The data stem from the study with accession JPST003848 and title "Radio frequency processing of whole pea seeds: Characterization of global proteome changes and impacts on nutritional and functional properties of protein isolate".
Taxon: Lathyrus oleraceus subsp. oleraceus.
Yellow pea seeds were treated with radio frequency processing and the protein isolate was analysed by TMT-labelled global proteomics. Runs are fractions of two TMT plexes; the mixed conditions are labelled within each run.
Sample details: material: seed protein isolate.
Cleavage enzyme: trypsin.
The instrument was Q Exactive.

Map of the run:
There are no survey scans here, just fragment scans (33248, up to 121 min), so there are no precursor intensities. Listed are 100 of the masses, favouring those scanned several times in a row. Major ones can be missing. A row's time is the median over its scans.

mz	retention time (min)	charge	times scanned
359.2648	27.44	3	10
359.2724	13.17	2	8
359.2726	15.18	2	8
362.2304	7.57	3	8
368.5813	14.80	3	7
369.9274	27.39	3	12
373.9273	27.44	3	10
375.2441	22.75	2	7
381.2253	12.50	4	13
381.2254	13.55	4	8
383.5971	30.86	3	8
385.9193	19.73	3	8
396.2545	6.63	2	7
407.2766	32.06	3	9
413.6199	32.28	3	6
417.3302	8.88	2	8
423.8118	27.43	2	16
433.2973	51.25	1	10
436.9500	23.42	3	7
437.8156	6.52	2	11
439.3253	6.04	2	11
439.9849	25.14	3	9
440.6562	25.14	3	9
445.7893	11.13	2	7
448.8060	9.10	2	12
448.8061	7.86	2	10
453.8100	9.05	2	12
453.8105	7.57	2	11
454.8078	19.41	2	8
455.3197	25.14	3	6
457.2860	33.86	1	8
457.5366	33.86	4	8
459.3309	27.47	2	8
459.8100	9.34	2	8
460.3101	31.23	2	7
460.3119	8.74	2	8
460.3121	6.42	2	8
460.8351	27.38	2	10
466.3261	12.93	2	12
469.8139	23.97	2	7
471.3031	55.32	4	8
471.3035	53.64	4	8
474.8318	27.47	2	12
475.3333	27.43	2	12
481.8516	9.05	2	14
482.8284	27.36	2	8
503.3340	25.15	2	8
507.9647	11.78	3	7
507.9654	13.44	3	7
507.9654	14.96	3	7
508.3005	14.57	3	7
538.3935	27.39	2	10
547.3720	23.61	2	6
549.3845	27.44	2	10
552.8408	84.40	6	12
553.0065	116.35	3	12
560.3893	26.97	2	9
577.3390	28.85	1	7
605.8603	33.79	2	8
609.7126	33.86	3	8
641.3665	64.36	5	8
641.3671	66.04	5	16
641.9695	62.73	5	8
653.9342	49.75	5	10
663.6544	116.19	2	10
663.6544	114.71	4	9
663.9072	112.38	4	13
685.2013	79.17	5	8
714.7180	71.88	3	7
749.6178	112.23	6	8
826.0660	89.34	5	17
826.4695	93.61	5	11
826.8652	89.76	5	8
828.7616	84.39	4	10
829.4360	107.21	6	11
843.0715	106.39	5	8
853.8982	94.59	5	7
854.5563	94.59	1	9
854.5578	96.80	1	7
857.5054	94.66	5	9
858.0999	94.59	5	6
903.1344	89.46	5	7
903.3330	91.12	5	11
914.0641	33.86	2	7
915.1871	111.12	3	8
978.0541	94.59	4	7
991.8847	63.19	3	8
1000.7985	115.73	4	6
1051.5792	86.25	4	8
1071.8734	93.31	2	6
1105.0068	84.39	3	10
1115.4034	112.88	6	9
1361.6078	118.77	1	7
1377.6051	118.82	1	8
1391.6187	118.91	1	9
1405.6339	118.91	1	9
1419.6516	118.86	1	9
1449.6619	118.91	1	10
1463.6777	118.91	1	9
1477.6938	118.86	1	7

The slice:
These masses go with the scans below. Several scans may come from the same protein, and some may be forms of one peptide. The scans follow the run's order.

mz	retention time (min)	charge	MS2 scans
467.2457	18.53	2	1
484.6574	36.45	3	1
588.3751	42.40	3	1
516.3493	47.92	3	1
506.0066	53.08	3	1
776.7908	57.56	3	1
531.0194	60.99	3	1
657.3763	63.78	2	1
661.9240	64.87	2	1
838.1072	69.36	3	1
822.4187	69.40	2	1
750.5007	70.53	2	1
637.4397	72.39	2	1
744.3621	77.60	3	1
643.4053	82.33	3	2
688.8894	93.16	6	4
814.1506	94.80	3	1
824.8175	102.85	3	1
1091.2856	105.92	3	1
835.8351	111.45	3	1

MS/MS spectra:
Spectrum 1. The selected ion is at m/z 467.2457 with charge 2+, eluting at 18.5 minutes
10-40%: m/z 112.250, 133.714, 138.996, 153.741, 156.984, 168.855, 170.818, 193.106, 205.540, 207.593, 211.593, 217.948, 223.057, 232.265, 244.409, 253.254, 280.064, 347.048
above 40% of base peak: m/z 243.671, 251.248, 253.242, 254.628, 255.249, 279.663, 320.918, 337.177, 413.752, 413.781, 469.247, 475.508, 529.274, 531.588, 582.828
Peptide matches: not identified

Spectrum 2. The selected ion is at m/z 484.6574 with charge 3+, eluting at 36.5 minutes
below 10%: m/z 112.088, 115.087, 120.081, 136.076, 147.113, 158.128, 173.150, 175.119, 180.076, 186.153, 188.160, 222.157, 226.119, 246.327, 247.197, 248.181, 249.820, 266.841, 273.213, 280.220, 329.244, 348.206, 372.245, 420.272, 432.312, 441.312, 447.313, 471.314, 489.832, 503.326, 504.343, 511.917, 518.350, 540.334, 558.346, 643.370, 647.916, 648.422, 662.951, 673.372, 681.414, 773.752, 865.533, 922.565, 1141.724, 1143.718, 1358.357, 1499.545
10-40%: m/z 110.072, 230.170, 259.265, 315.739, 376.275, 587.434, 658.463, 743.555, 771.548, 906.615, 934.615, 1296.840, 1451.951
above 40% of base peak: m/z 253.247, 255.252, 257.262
Peptide matches: {"(tmt)-K(tmt)ALYAAK(tmt)": "firm"}
Identified fragments: 136.076: Y immonium, 230.170: whole tag, 376.275: y1, 447.313: y2, 503.326: b5^2, 518.350: y3, 587.434: b1, 658.463: b2, 681.414: y4, 743.555: a3, 771.548: b3, 865.533: y6, 906.615: a4, 934.615: b4, 1451.951: p

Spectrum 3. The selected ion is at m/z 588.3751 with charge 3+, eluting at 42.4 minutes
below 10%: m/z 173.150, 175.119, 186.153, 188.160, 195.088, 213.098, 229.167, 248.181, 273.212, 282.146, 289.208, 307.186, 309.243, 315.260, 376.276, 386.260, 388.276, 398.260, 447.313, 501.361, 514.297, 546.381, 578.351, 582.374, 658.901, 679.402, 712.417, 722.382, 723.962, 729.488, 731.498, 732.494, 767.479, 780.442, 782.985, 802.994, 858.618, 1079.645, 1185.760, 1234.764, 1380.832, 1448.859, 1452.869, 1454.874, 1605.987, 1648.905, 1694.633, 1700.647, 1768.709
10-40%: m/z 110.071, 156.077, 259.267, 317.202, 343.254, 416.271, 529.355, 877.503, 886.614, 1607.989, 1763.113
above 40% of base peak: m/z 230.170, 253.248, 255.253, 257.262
Peptide matches: {"(tmt)-SVIK(tmt)PTTMAK(tmt)": "firm"}
Identified fragments: 230.170: whole tag, 289.208: a1, 317.202: b1, 376.276: y1, 388.276: a2, 398.260: b2-18, 416.271: b2, 447.313: y2, 501.361: a3, 529.355: b3, 578.351: y3, 582.374: p-18^3, 658.901: b8^2, 679.402: y4, 723.962: y9^2, 780.442: y5, 858.618: a4, 877.503: y6, 886.614: b4, 1185.760: b7, 1234.764: y7, 1763.113: p

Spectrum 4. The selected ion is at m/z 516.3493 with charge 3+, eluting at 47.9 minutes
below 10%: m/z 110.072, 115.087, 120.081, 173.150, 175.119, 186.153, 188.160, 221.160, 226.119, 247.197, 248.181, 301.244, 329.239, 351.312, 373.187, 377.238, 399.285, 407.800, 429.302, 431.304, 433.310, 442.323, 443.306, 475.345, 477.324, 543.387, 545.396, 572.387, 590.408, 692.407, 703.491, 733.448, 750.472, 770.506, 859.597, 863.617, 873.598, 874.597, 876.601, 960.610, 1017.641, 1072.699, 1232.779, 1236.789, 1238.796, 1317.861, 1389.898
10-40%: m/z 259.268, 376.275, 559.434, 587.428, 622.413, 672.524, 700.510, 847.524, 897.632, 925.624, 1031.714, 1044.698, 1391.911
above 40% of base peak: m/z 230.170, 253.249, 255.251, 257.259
Peptide matches: {"(tmt)-K(tmt)LPQFVK(tmt)": "firm"}
Identified fragments: 120.081: F immonium, 230.170: whole tag, 373.187: internal PQF, 376.275: y1, 399.285: b3^2, 475.345: y2, 559.434: a1, 587.428: b1, 622.413: y3, 672.524: a2, 700.510: b2, 733.448: y4-17, 750.472: y4, 847.524: y5, 897.632: a4, 925.624: b4, 960.610: y6, 1044.698: a5, 1072.699: b5

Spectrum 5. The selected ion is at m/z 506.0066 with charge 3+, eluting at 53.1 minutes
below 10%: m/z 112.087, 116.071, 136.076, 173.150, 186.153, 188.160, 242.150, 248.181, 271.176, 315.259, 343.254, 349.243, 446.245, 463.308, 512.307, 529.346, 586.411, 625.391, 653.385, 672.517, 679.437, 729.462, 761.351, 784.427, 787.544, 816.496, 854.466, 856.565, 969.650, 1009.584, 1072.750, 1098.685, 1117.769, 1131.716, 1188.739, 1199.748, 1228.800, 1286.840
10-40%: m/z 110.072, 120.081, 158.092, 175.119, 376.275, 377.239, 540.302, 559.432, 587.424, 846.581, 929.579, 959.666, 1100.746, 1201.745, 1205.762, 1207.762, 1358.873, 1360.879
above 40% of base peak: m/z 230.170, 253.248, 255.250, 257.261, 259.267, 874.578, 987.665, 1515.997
Peptide matches: {"(tmt)-K(tmt)LSSLIQLR": "firm"}
Identified fragments: 112.087: R-17 immonium, 158.092: y1-17, 175.119: y1, 230.170: whole tag, 271.176: y2-17, 529.346: y4, 559.432: a1, 587.424: b1, 672.517: a2, 729.462: y6, 787.544: b3, 816.496: y7, 846.581: a4, 856.565: b4-18, 874.578: b4, 929.579: y8, 959.666: a5, 969.650: b5-18, 987.665: b5, 1072.750: a6, 1100.746: b6, 1228.800: b7, 1515.997: p

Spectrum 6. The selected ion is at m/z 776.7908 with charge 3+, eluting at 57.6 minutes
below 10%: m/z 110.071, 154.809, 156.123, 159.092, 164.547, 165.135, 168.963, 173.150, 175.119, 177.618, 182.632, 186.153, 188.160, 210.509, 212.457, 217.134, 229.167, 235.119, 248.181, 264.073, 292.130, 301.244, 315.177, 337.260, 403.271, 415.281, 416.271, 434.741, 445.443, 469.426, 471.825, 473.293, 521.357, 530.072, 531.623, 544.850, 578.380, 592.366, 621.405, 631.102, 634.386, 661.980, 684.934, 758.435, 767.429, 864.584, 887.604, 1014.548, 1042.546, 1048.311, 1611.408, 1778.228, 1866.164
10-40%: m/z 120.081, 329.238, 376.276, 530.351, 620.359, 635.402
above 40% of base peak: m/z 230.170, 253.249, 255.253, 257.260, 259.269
Peptide matches: {"(tmt)-VSGFFTSSVVNSK(tmt)PGK(tmt)": "firm"}
Identified fragments: 120.081: F immonium, 230.170: whole tag, 292.130: internal SGF, 301.244: a1, 329.238: b1, 376.276: y1, 416.271: b2, 473.293: b3, 530.351: y3, 544.850: y6^2, 592.366: a4, 620.359: b4, 635.402: y8-17^2, 767.429: b5, 887.604: y4, 1014.548: a8, 1042.546: b8

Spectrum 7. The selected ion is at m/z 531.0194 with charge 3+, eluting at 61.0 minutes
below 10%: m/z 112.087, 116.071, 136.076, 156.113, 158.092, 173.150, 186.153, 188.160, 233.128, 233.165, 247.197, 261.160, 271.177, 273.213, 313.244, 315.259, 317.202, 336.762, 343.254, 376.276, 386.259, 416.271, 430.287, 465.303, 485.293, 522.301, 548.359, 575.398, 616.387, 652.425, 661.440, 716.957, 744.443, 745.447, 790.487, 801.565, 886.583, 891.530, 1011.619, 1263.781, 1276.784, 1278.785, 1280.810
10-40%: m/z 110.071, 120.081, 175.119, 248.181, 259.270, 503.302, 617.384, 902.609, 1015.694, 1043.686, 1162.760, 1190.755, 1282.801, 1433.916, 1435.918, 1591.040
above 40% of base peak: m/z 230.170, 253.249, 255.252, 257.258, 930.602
Peptide matches: {"(tmt)-LK(tmt)TEIFILR": "firm"}
Identified fragments: 112.087: R-17 immonium, 120.081: F immonium, 158.092: y1-17, 175.119: y1, 230.170: whole tag, 271.177: y2-17, 315.259: a1, 343.254: b1, 548.359: y4, 616.387: y8-17^2, 652.425: b7^2, 661.440: y5, 790.487: y6, 801.565: b3, 891.530: y7, 902.609: a4, 930.602: b4, 1015.694: a5, 1043.686: b5, 1162.760: a6, 1190.755: b6, 1591.040: p

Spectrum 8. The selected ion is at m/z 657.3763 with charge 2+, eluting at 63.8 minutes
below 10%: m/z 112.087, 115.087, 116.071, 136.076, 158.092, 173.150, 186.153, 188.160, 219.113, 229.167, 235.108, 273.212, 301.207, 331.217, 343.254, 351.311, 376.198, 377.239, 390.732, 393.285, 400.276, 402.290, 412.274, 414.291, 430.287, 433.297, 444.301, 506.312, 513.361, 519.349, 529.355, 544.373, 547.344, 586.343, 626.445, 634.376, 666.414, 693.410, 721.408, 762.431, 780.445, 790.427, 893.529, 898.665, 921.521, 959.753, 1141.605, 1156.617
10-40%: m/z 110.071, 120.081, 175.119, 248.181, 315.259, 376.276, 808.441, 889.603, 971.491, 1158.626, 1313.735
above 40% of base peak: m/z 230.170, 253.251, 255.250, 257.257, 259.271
Peptide matches: {"(tmt)-LGFSSSLFAR": "firm"}
Identified fragments: 112.087: R-17 immonium, 120.081: F immonium, 158.092: y1-17, 175.119: y1, 230.170: whole tag, 315.259: a1, 343.254: b1, 376.198: y3-17, 400.276: b2, 506.312: y4, 519.349: a3, 547.344: b3, 634.376: b4, 693.410: a5, 721.408: b5, 780.445: a6, 790.427: b6-18, 808.441: b6, 893.529: a7, 921.521: b7, 971.491: y9, 1313.735: p

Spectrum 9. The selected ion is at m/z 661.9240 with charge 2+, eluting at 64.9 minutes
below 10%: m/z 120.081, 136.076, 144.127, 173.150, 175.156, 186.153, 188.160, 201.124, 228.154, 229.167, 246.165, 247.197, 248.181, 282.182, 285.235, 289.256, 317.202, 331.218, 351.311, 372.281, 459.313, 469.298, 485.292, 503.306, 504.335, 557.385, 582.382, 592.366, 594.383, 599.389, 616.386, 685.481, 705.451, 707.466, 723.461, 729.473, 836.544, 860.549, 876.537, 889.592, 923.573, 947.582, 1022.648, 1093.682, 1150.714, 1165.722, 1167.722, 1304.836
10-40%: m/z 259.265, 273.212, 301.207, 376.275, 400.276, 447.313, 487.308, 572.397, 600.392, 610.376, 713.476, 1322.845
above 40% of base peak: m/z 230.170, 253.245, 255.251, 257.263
Peptide matches: {"(tmt)-LGSLLFSK(tmt)": "fair"}
Identified fragments: 120.081: F immonium, 230.170: whole tag, 372.281: a2, 376.275: y1, 400.276: b2, 459.313: a3, 469.298: b3-18, 487.308: b3, 572.397: a4, 582.382: b4-18, 592.366: y3-18, 600.392: b4, 610.376: y3, 685.481: a5, 705.451: y4-18, 713.476: b5, 723.461: y4, 836.544: y5, 860.549: b6, 923.573: y6, 947.582: b7, 1322.845: p

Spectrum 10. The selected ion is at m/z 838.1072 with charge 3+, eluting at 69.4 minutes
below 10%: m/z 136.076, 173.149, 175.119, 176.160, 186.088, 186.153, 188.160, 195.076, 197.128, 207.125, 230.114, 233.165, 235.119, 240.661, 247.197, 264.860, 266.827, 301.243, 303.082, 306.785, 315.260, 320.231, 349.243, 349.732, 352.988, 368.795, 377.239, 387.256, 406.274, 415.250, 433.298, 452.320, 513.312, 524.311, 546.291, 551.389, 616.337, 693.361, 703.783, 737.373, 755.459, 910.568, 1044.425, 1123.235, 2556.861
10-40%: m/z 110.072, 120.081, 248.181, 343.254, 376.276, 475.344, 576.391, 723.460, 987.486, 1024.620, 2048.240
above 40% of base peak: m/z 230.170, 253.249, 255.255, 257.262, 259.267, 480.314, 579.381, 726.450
Peptide matches: {"[+229.1629]-LHVFLANNSTQAC[+45.9877]DFTVK[+229.1629]": "good"}
Identified fragments: 110.072: H immonium, 120.081: F immonium, 230.170: whole tag, 240.661: b2^2, 315.260: a1, 343.254: b1, 376.276: y1, 452.320: a2, 475.344: y2, 480.314: b2, 551.389: a3, 576.391: y3, 579.381: b3, 723.460: y4, 726.450: b4, 910.568: b6, 987.486: y6, 1024.620: b7

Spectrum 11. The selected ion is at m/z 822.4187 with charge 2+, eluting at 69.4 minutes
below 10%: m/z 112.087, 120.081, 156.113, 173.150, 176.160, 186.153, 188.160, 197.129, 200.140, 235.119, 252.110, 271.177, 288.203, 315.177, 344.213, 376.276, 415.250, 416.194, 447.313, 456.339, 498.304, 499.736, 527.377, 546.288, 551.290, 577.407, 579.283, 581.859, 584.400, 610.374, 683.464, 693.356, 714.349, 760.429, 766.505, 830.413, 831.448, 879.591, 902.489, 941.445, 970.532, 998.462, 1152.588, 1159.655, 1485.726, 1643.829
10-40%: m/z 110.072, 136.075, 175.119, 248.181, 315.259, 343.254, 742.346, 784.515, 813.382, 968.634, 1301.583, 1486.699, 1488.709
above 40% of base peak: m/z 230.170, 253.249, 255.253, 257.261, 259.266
Peptide matches: {"[+229.1629]-IC[+45.9877]SYAQGMNLLR": "tentative", "[+229.1629]-IC[+45.9877]SYAQGMNLIR": "tentative"}
I/L variants: identical fragment masses.
Identified fragments, taking the likeliest candidate: 112.087: R-17 immonium, 136.075: Y immonium, 175.119: y1, 230.170: whole tag, 271.177: y2-17, 288.203: y2, 315.259: a1, 343.254: b1, 416.194: internal GMNL, 498.304: y4-17, 551.290: a3, 579.283: b3, 714.349: a4, 742.346: b4, 813.382: b5, 831.448: y7, 902.489: y8, 941.445: b6, 998.462: b7, 1152.588: y10, 1301.583: y11, 1643.829: p

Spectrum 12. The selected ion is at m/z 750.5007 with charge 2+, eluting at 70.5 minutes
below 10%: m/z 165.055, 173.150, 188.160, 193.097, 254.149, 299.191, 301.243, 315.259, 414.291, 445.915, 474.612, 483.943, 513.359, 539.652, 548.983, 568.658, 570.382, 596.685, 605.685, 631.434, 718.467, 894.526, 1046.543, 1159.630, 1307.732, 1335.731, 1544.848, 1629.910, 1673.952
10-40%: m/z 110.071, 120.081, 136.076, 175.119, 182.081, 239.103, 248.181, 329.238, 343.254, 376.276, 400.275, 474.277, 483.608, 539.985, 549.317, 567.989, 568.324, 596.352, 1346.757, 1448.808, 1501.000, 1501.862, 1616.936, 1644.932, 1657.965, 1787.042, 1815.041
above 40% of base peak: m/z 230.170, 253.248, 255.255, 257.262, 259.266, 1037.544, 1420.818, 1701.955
Peptide matches: {"(tmt)-VALGVLSGVVK(tmt)": "good"}
Identified fragments: 230.170: whole tag, 301.243: a1, 329.238: b1, 376.276: y1, 400.275: b2, 513.359: b3, 570.382: b4, 631.434: y4, 718.467: y5

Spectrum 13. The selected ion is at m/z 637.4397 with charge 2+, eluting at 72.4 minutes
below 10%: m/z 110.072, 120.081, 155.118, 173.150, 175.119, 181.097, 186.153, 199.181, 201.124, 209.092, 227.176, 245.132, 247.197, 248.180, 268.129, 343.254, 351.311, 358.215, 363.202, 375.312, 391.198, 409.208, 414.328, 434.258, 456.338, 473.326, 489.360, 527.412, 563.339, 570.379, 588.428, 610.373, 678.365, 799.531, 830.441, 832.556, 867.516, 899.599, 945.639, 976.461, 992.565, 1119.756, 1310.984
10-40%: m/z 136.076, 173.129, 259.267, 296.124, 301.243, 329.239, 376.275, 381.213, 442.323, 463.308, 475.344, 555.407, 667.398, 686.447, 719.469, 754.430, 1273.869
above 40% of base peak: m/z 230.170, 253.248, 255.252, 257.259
Peptide matches: {"(tmt)-VIIMLVK(tmt)": "firm"}
Identified fragments: 230.170: whole tag, 301.243: a1, 329.239: b1, 358.215: internal IIM, 376.275: y1, 414.328: a2, 442.323: b2, 473.326: y6^2, 475.344: y2, 527.412: a3, 555.407: b3, 588.428: y3, 686.447: b4, 719.469: y4, 799.531: b5, 832.556: y5, 945.639: y6, 1273.869: p

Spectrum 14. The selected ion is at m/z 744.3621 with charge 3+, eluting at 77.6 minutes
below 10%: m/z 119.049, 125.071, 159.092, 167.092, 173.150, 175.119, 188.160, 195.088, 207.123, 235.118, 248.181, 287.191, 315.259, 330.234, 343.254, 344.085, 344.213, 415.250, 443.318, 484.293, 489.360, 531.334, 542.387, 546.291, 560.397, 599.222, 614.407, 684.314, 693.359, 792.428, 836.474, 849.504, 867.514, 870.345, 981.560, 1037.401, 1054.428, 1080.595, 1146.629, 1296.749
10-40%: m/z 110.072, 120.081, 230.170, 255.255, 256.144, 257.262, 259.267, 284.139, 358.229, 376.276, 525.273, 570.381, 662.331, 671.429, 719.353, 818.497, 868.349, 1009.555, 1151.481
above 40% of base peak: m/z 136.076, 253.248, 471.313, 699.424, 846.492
Peptide matches: {"[+229.1629]-GALVEFYAPWC[+45.9877]GHC[+45.9877]K[+229.1629]": "good"}
Identified fragments: 110.072: H immonium, 120.081: F immonium, 136.076: Y immonium, 159.092: W immonium, 167.092: internal GH-28, 195.088: internal GH, 230.170: whole tag, 256.144: internal PW-28, 284.139: internal PW, 287.191: b1, 330.234: a2, 344.085: internal C[+45.9877]GH, 358.229: b2, 376.276: y1, 443.318: a3, 471.313: b3, 525.273: y2, 542.387: a4, 570.381: b4, 662.331: y3, 671.429: a5, 699.424: b5, 719.353: y4, 818.497: a6, 846.492: b6, 868.349: y5, 981.560: a7, 1009.555: b7, 1037.401: y6-17, 1054.428: y6, 1080.595: b8, 1151.481: y7

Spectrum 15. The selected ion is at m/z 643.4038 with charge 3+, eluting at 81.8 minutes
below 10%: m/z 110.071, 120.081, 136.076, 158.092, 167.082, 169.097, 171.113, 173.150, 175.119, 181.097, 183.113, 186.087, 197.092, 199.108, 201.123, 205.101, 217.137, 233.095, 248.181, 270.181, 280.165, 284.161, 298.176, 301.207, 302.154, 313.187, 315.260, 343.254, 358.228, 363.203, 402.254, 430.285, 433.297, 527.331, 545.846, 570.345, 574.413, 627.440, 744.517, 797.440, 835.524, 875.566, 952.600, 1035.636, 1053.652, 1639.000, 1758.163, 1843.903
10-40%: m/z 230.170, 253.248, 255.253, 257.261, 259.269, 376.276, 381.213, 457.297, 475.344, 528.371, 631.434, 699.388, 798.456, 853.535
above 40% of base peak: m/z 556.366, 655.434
Peptide matches: {"(tmt)-LNVVPTVTMLGVVK(tmt)": "firm"}
Identified fragments: 171.113: internal LG, 181.097: internal PT-18, 183.113: internal TV-18, 199.108: internal PT, 201.123: internal TV, 205.101: internal TM-28, 230.170: whole tag, 233.095: internal TM, 270.181: internal LGV, 280.165: internal VPT-18, 298.176: internal VPT, 302.154: internal MLG, 313.187: internal NVV, 315.260: a1, 343.254: b1, 376.276: y1, 457.297: b2, 475.344: y2, 528.371: a3, 556.366: b3, 574.413: y3, 627.440: a4, 631.434: y4, 655.434: b4, 744.517: y5, 835.524: b6-18, 853.535: b6, 875.566: y6, 952.600: b7, 1035.636: b8-18, 1053.652: b8

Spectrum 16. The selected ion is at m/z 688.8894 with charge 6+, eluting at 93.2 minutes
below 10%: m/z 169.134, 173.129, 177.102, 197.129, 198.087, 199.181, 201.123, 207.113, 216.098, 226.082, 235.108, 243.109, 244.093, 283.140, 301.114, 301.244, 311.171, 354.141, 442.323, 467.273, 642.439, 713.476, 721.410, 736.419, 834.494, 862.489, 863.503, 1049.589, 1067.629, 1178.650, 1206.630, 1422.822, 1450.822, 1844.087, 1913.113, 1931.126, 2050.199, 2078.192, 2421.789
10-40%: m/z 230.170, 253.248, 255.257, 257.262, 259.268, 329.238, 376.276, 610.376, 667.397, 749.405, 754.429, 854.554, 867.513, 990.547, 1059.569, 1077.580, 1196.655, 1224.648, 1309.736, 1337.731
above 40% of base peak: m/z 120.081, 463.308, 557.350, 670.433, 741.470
Peptide matches: unknown

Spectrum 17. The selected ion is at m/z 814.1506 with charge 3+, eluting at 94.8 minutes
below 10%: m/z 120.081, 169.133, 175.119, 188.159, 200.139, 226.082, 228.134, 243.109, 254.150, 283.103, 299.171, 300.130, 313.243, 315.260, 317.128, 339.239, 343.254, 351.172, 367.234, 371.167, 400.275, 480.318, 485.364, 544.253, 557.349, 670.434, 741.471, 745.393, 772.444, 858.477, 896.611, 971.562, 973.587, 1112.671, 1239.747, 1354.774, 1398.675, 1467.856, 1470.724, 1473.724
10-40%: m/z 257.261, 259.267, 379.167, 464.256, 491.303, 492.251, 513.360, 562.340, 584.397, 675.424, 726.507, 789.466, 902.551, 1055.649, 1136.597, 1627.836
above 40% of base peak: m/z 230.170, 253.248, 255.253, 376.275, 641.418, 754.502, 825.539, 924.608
Peptide matches: {"(tmt)-IGLAGLAVMGQNLALNIADK(tmt)": "firm"}
Identified fragments: 200.139: internal NL-28, 228.134: internal NL, 230.170: whole tag, 243.109: internal QN, 299.171: internal NLA, 300.130: internal GQN, 315.260: a1, 317.128: internal MGQ, 343.254: b1, 376.275: y1, 400.275: b2, 485.364: a3, 491.303: y2, 513.360: b3, 562.340: y3, 584.397: b4, 641.418: b5, 675.424: y4, 726.507: a6, 754.502: b6, 772.444: y5-17, 789.466: y5, 825.539: b7, 896.611: a8, 902.551: y6, 924.608: b8, 973.587: y7, 1055.649: b9, 1112.671: b10, 1354.774: b12, 1467.856: b13

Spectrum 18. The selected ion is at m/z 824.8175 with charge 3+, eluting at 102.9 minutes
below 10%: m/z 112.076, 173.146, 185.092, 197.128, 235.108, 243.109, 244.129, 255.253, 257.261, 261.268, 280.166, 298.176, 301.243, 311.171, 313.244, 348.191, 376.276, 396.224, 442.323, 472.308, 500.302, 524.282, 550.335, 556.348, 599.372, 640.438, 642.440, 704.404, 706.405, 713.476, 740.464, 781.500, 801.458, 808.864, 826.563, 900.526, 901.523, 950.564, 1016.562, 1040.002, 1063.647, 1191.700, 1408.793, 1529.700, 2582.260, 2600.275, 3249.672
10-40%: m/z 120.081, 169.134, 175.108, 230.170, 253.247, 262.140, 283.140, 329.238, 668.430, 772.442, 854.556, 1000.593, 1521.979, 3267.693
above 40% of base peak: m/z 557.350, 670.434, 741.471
Peptide matches: {"[+229.1629]-VIC[+45.9877]IPVVVAVVSPFPPSDK[+229.1629] picked at isotope +2": "fair"}
Identified fragments: 120.081: F immonium, 230.170: whole tag, 301.243: a1, 329.238: b1, 376.276: y1, 442.323: b2, 704.404: b4, 772.442: y5, 801.458: b5, 900.526: b6, 901.523: b6 iso1, 1016.562: y7

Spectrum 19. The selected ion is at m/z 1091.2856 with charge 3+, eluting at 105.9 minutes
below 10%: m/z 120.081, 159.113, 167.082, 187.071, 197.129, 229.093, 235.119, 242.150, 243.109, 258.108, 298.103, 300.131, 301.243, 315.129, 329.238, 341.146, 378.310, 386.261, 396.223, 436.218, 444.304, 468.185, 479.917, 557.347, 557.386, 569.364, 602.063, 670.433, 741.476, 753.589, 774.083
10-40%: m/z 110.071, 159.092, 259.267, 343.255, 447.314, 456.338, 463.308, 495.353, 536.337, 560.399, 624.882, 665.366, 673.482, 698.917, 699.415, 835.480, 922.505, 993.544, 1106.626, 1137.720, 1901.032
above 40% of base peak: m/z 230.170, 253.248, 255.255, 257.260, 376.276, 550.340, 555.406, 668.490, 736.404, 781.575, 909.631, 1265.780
Peptide matches: {"(tmt)-LLVLLQGGNQMVQEGALTALASVADSSK(tmt)": "firm"}
Identified fragments: 187.071: internal EG, 229.093: internal GGN, 230.170: whole tag, 242.150: internal LQ, 243.109: internal NQ, 258.108: internal QE, 300.131: internal GNQ, 315.129: internal QEG, 343.255: b1, 376.276: y1, 456.338: b2, 463.308: y2, 550.340: y3, 555.406: b3, 665.366: y4, 668.490: b4, 736.404: y5, 781.575: b5, 835.480: y6, 909.631: b6, 922.505: y7, 993.544: y8, 1106.626: y9, 1137.720: b9, 1265.780: b10

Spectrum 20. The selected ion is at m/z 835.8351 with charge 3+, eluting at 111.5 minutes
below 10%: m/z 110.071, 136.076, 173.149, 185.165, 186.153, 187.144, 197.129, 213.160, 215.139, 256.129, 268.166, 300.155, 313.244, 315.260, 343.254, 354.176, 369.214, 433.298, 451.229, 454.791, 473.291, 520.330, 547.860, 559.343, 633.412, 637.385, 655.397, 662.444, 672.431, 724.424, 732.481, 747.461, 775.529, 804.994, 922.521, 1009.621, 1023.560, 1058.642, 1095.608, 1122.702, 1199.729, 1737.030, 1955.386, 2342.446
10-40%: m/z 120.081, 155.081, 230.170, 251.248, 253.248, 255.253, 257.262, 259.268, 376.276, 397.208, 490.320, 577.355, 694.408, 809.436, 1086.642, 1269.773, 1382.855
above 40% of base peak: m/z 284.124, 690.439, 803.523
Peptide matches: {"(tmt)-LFSLLPGEIVLATLDGFNK(tmt)": "firm"}
Identified fragments: 120.081: F immonium, 155.081: internal PG, 185.165: internal IV-28, 187.144: internal TL-28, 197.129: internal TL-18, 213.160: internal IV, 215.139: internal TL, 230.170: whole tag, 268.166: internal LPG, 284.124: internal PGE, 300.155: internal GEI, 315.260: a1, 343.254: b1, 376.276: y1, 397.208: internal LPGE, 473.291: y2-17, 490.320: b2, 559.343: b3-18, 577.355: b3, 637.385: y3, 662.444: a4, 672.431: b4-18, 690.439: b4, 694.408: y4, 775.529: a5, 803.523: b5, 809.436: y5, 922.521: y6, 1023.560: y7, 1058.642: a8, 1086.642: b8, 1199.729: b9
Looks chimeric with: (tmt)-SK(tmt)PHTIFLPQQTDADFILVVLSGK(tmt) [z=4] - 433.298: y2, 520.330: y3, 633.412: y4, 732.481: y5, 1009.621: b5, 1122.702: b6, 1269.773: b7, 1382.855: b8

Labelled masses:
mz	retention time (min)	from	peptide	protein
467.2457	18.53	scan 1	unknown	-
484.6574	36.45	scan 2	(tmt)-K(tmt)ALYAAK(tmt)	6-phosphogluconate dehydrogenase, decarboxylating (A0A9D4Y793)
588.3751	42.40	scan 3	(tmt)-SVIK(tmt)PTTMAK(tmt)	Senescence domain-containing protein (A0A9D4VPY0)
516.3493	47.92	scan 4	(tmt)-K(tmt)LPQFVK(tmt)	TOG domain-containing protein (A0A9D4XZF7)
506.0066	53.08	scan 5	(tmt)-K(tmt)LSSLIQLR	Protein LURP-one-related 15 (A0A9D5A5K7)
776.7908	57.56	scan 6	(tmt)-VSGFFTSSVVNSK(tmt)PGK(tmt)	Senescence domain-containing protein (A0A9D4VPY0)
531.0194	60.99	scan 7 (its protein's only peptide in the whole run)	(tmt)-LK(tmt)TEIFILR	Protein HEAT INTOLERANT 4 (A0A9D4ZVZ0) (rests on one peptide)
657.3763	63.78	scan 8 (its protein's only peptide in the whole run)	(tmt)-LGFSSSLFAR	GLC7-interacting protein 2 (A0A9D5A4J5) (rests on one peptide)
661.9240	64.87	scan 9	(tmt)-LGSLLFSK(tmt) (uncertain)	-
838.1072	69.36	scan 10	[+229.1629]-LHVFLANNSTQAC[+45.9877]DFTVK[+229.1629]	Protein LURP-one-related 15 (A0A9D5A5K7)
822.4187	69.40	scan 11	[+229.1629]-IC[+45.9877]SYAQGMNLLR (I or L uncertain)	6-phosphogluconate dehydrogenase, decarboxylating (A0A9D4Y793)
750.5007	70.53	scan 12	(tmt)-VALGVLSGVVK(tmt)	Senescence domain-containing protein (A0A9D4VPY0)
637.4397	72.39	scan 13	(tmt)-VIIMLVK(tmt)	6-phosphogluconate dehydrogenase, decarboxylating (A0A9D4Y793)
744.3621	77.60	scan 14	[+229.1629]-GALVEFYAPWC[+45.9877]GHC[+45.9877]K[+229.1629]	protein disulfide-isomerase (A0A9D4WBQ9)
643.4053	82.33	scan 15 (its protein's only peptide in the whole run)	(tmt)-LNVVPTVTMLGVVK(tmt)	V-type proton ATPase subunit D (A0A9D4W156) (rests on one peptide)
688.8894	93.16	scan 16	unknown	-
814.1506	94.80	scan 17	(tmt)-IGLAGLAVMGQNLALNIADK(tmt)	6-phosphogluconate dehydrogenase, decarboxylating (A0A9D4Y793)
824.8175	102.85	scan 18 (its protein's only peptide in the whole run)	[+229.1629]-VIC[+45.9877]IPVVVAVVSPFPPSDK[+229.1629] picked at isotope +2 (uncertain)	Protein HEAT INTOLERANT 4 (A0A9D4ZVZ0), if the peptide is right (rests on one peptide)
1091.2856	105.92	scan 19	(tmt)-LLVLLQGGNQMVQEGALTALASVADSSK(tmt)	TOG domain-containing protein (A0A9D4XZF7)
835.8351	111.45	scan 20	(tmt)-LFSLLPGEIVLATLDGFNK(tmt)	Senescence domain-containing protein (A0A9D4VPY0)

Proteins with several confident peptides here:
- Scans 2, 11, 13 and 17: 4 peptides of 6-phosphogluconate dehydrogenase, decarboxylating (KIW84_035858, A0A9D4Y793). These scans cover residues 8-27, 74-80 and 334-352 of its 486 residues.
- Scans 3, 6, 12 and 20: 4 peptides of Senescence domain-containing protein (KIW84_073925, A0A9D4VPY0). These scans cover residues 308-334, 336-354 and 418-427 of its 441 residues.
- Scans 4 and 19: 2 peptides of TOG domain-containing protein (KIW84_032975, A0A9D4XZF7). These scans cover residues 316-322 and 510-537 of its 1117 residues.
- Scans 5 and 10: 2 peptides of Protein LURP-one-related 15 (KIW84_060722, A0A9D5A5K7). These scans cover residues 108-116 and 119-136 of its 192 residues.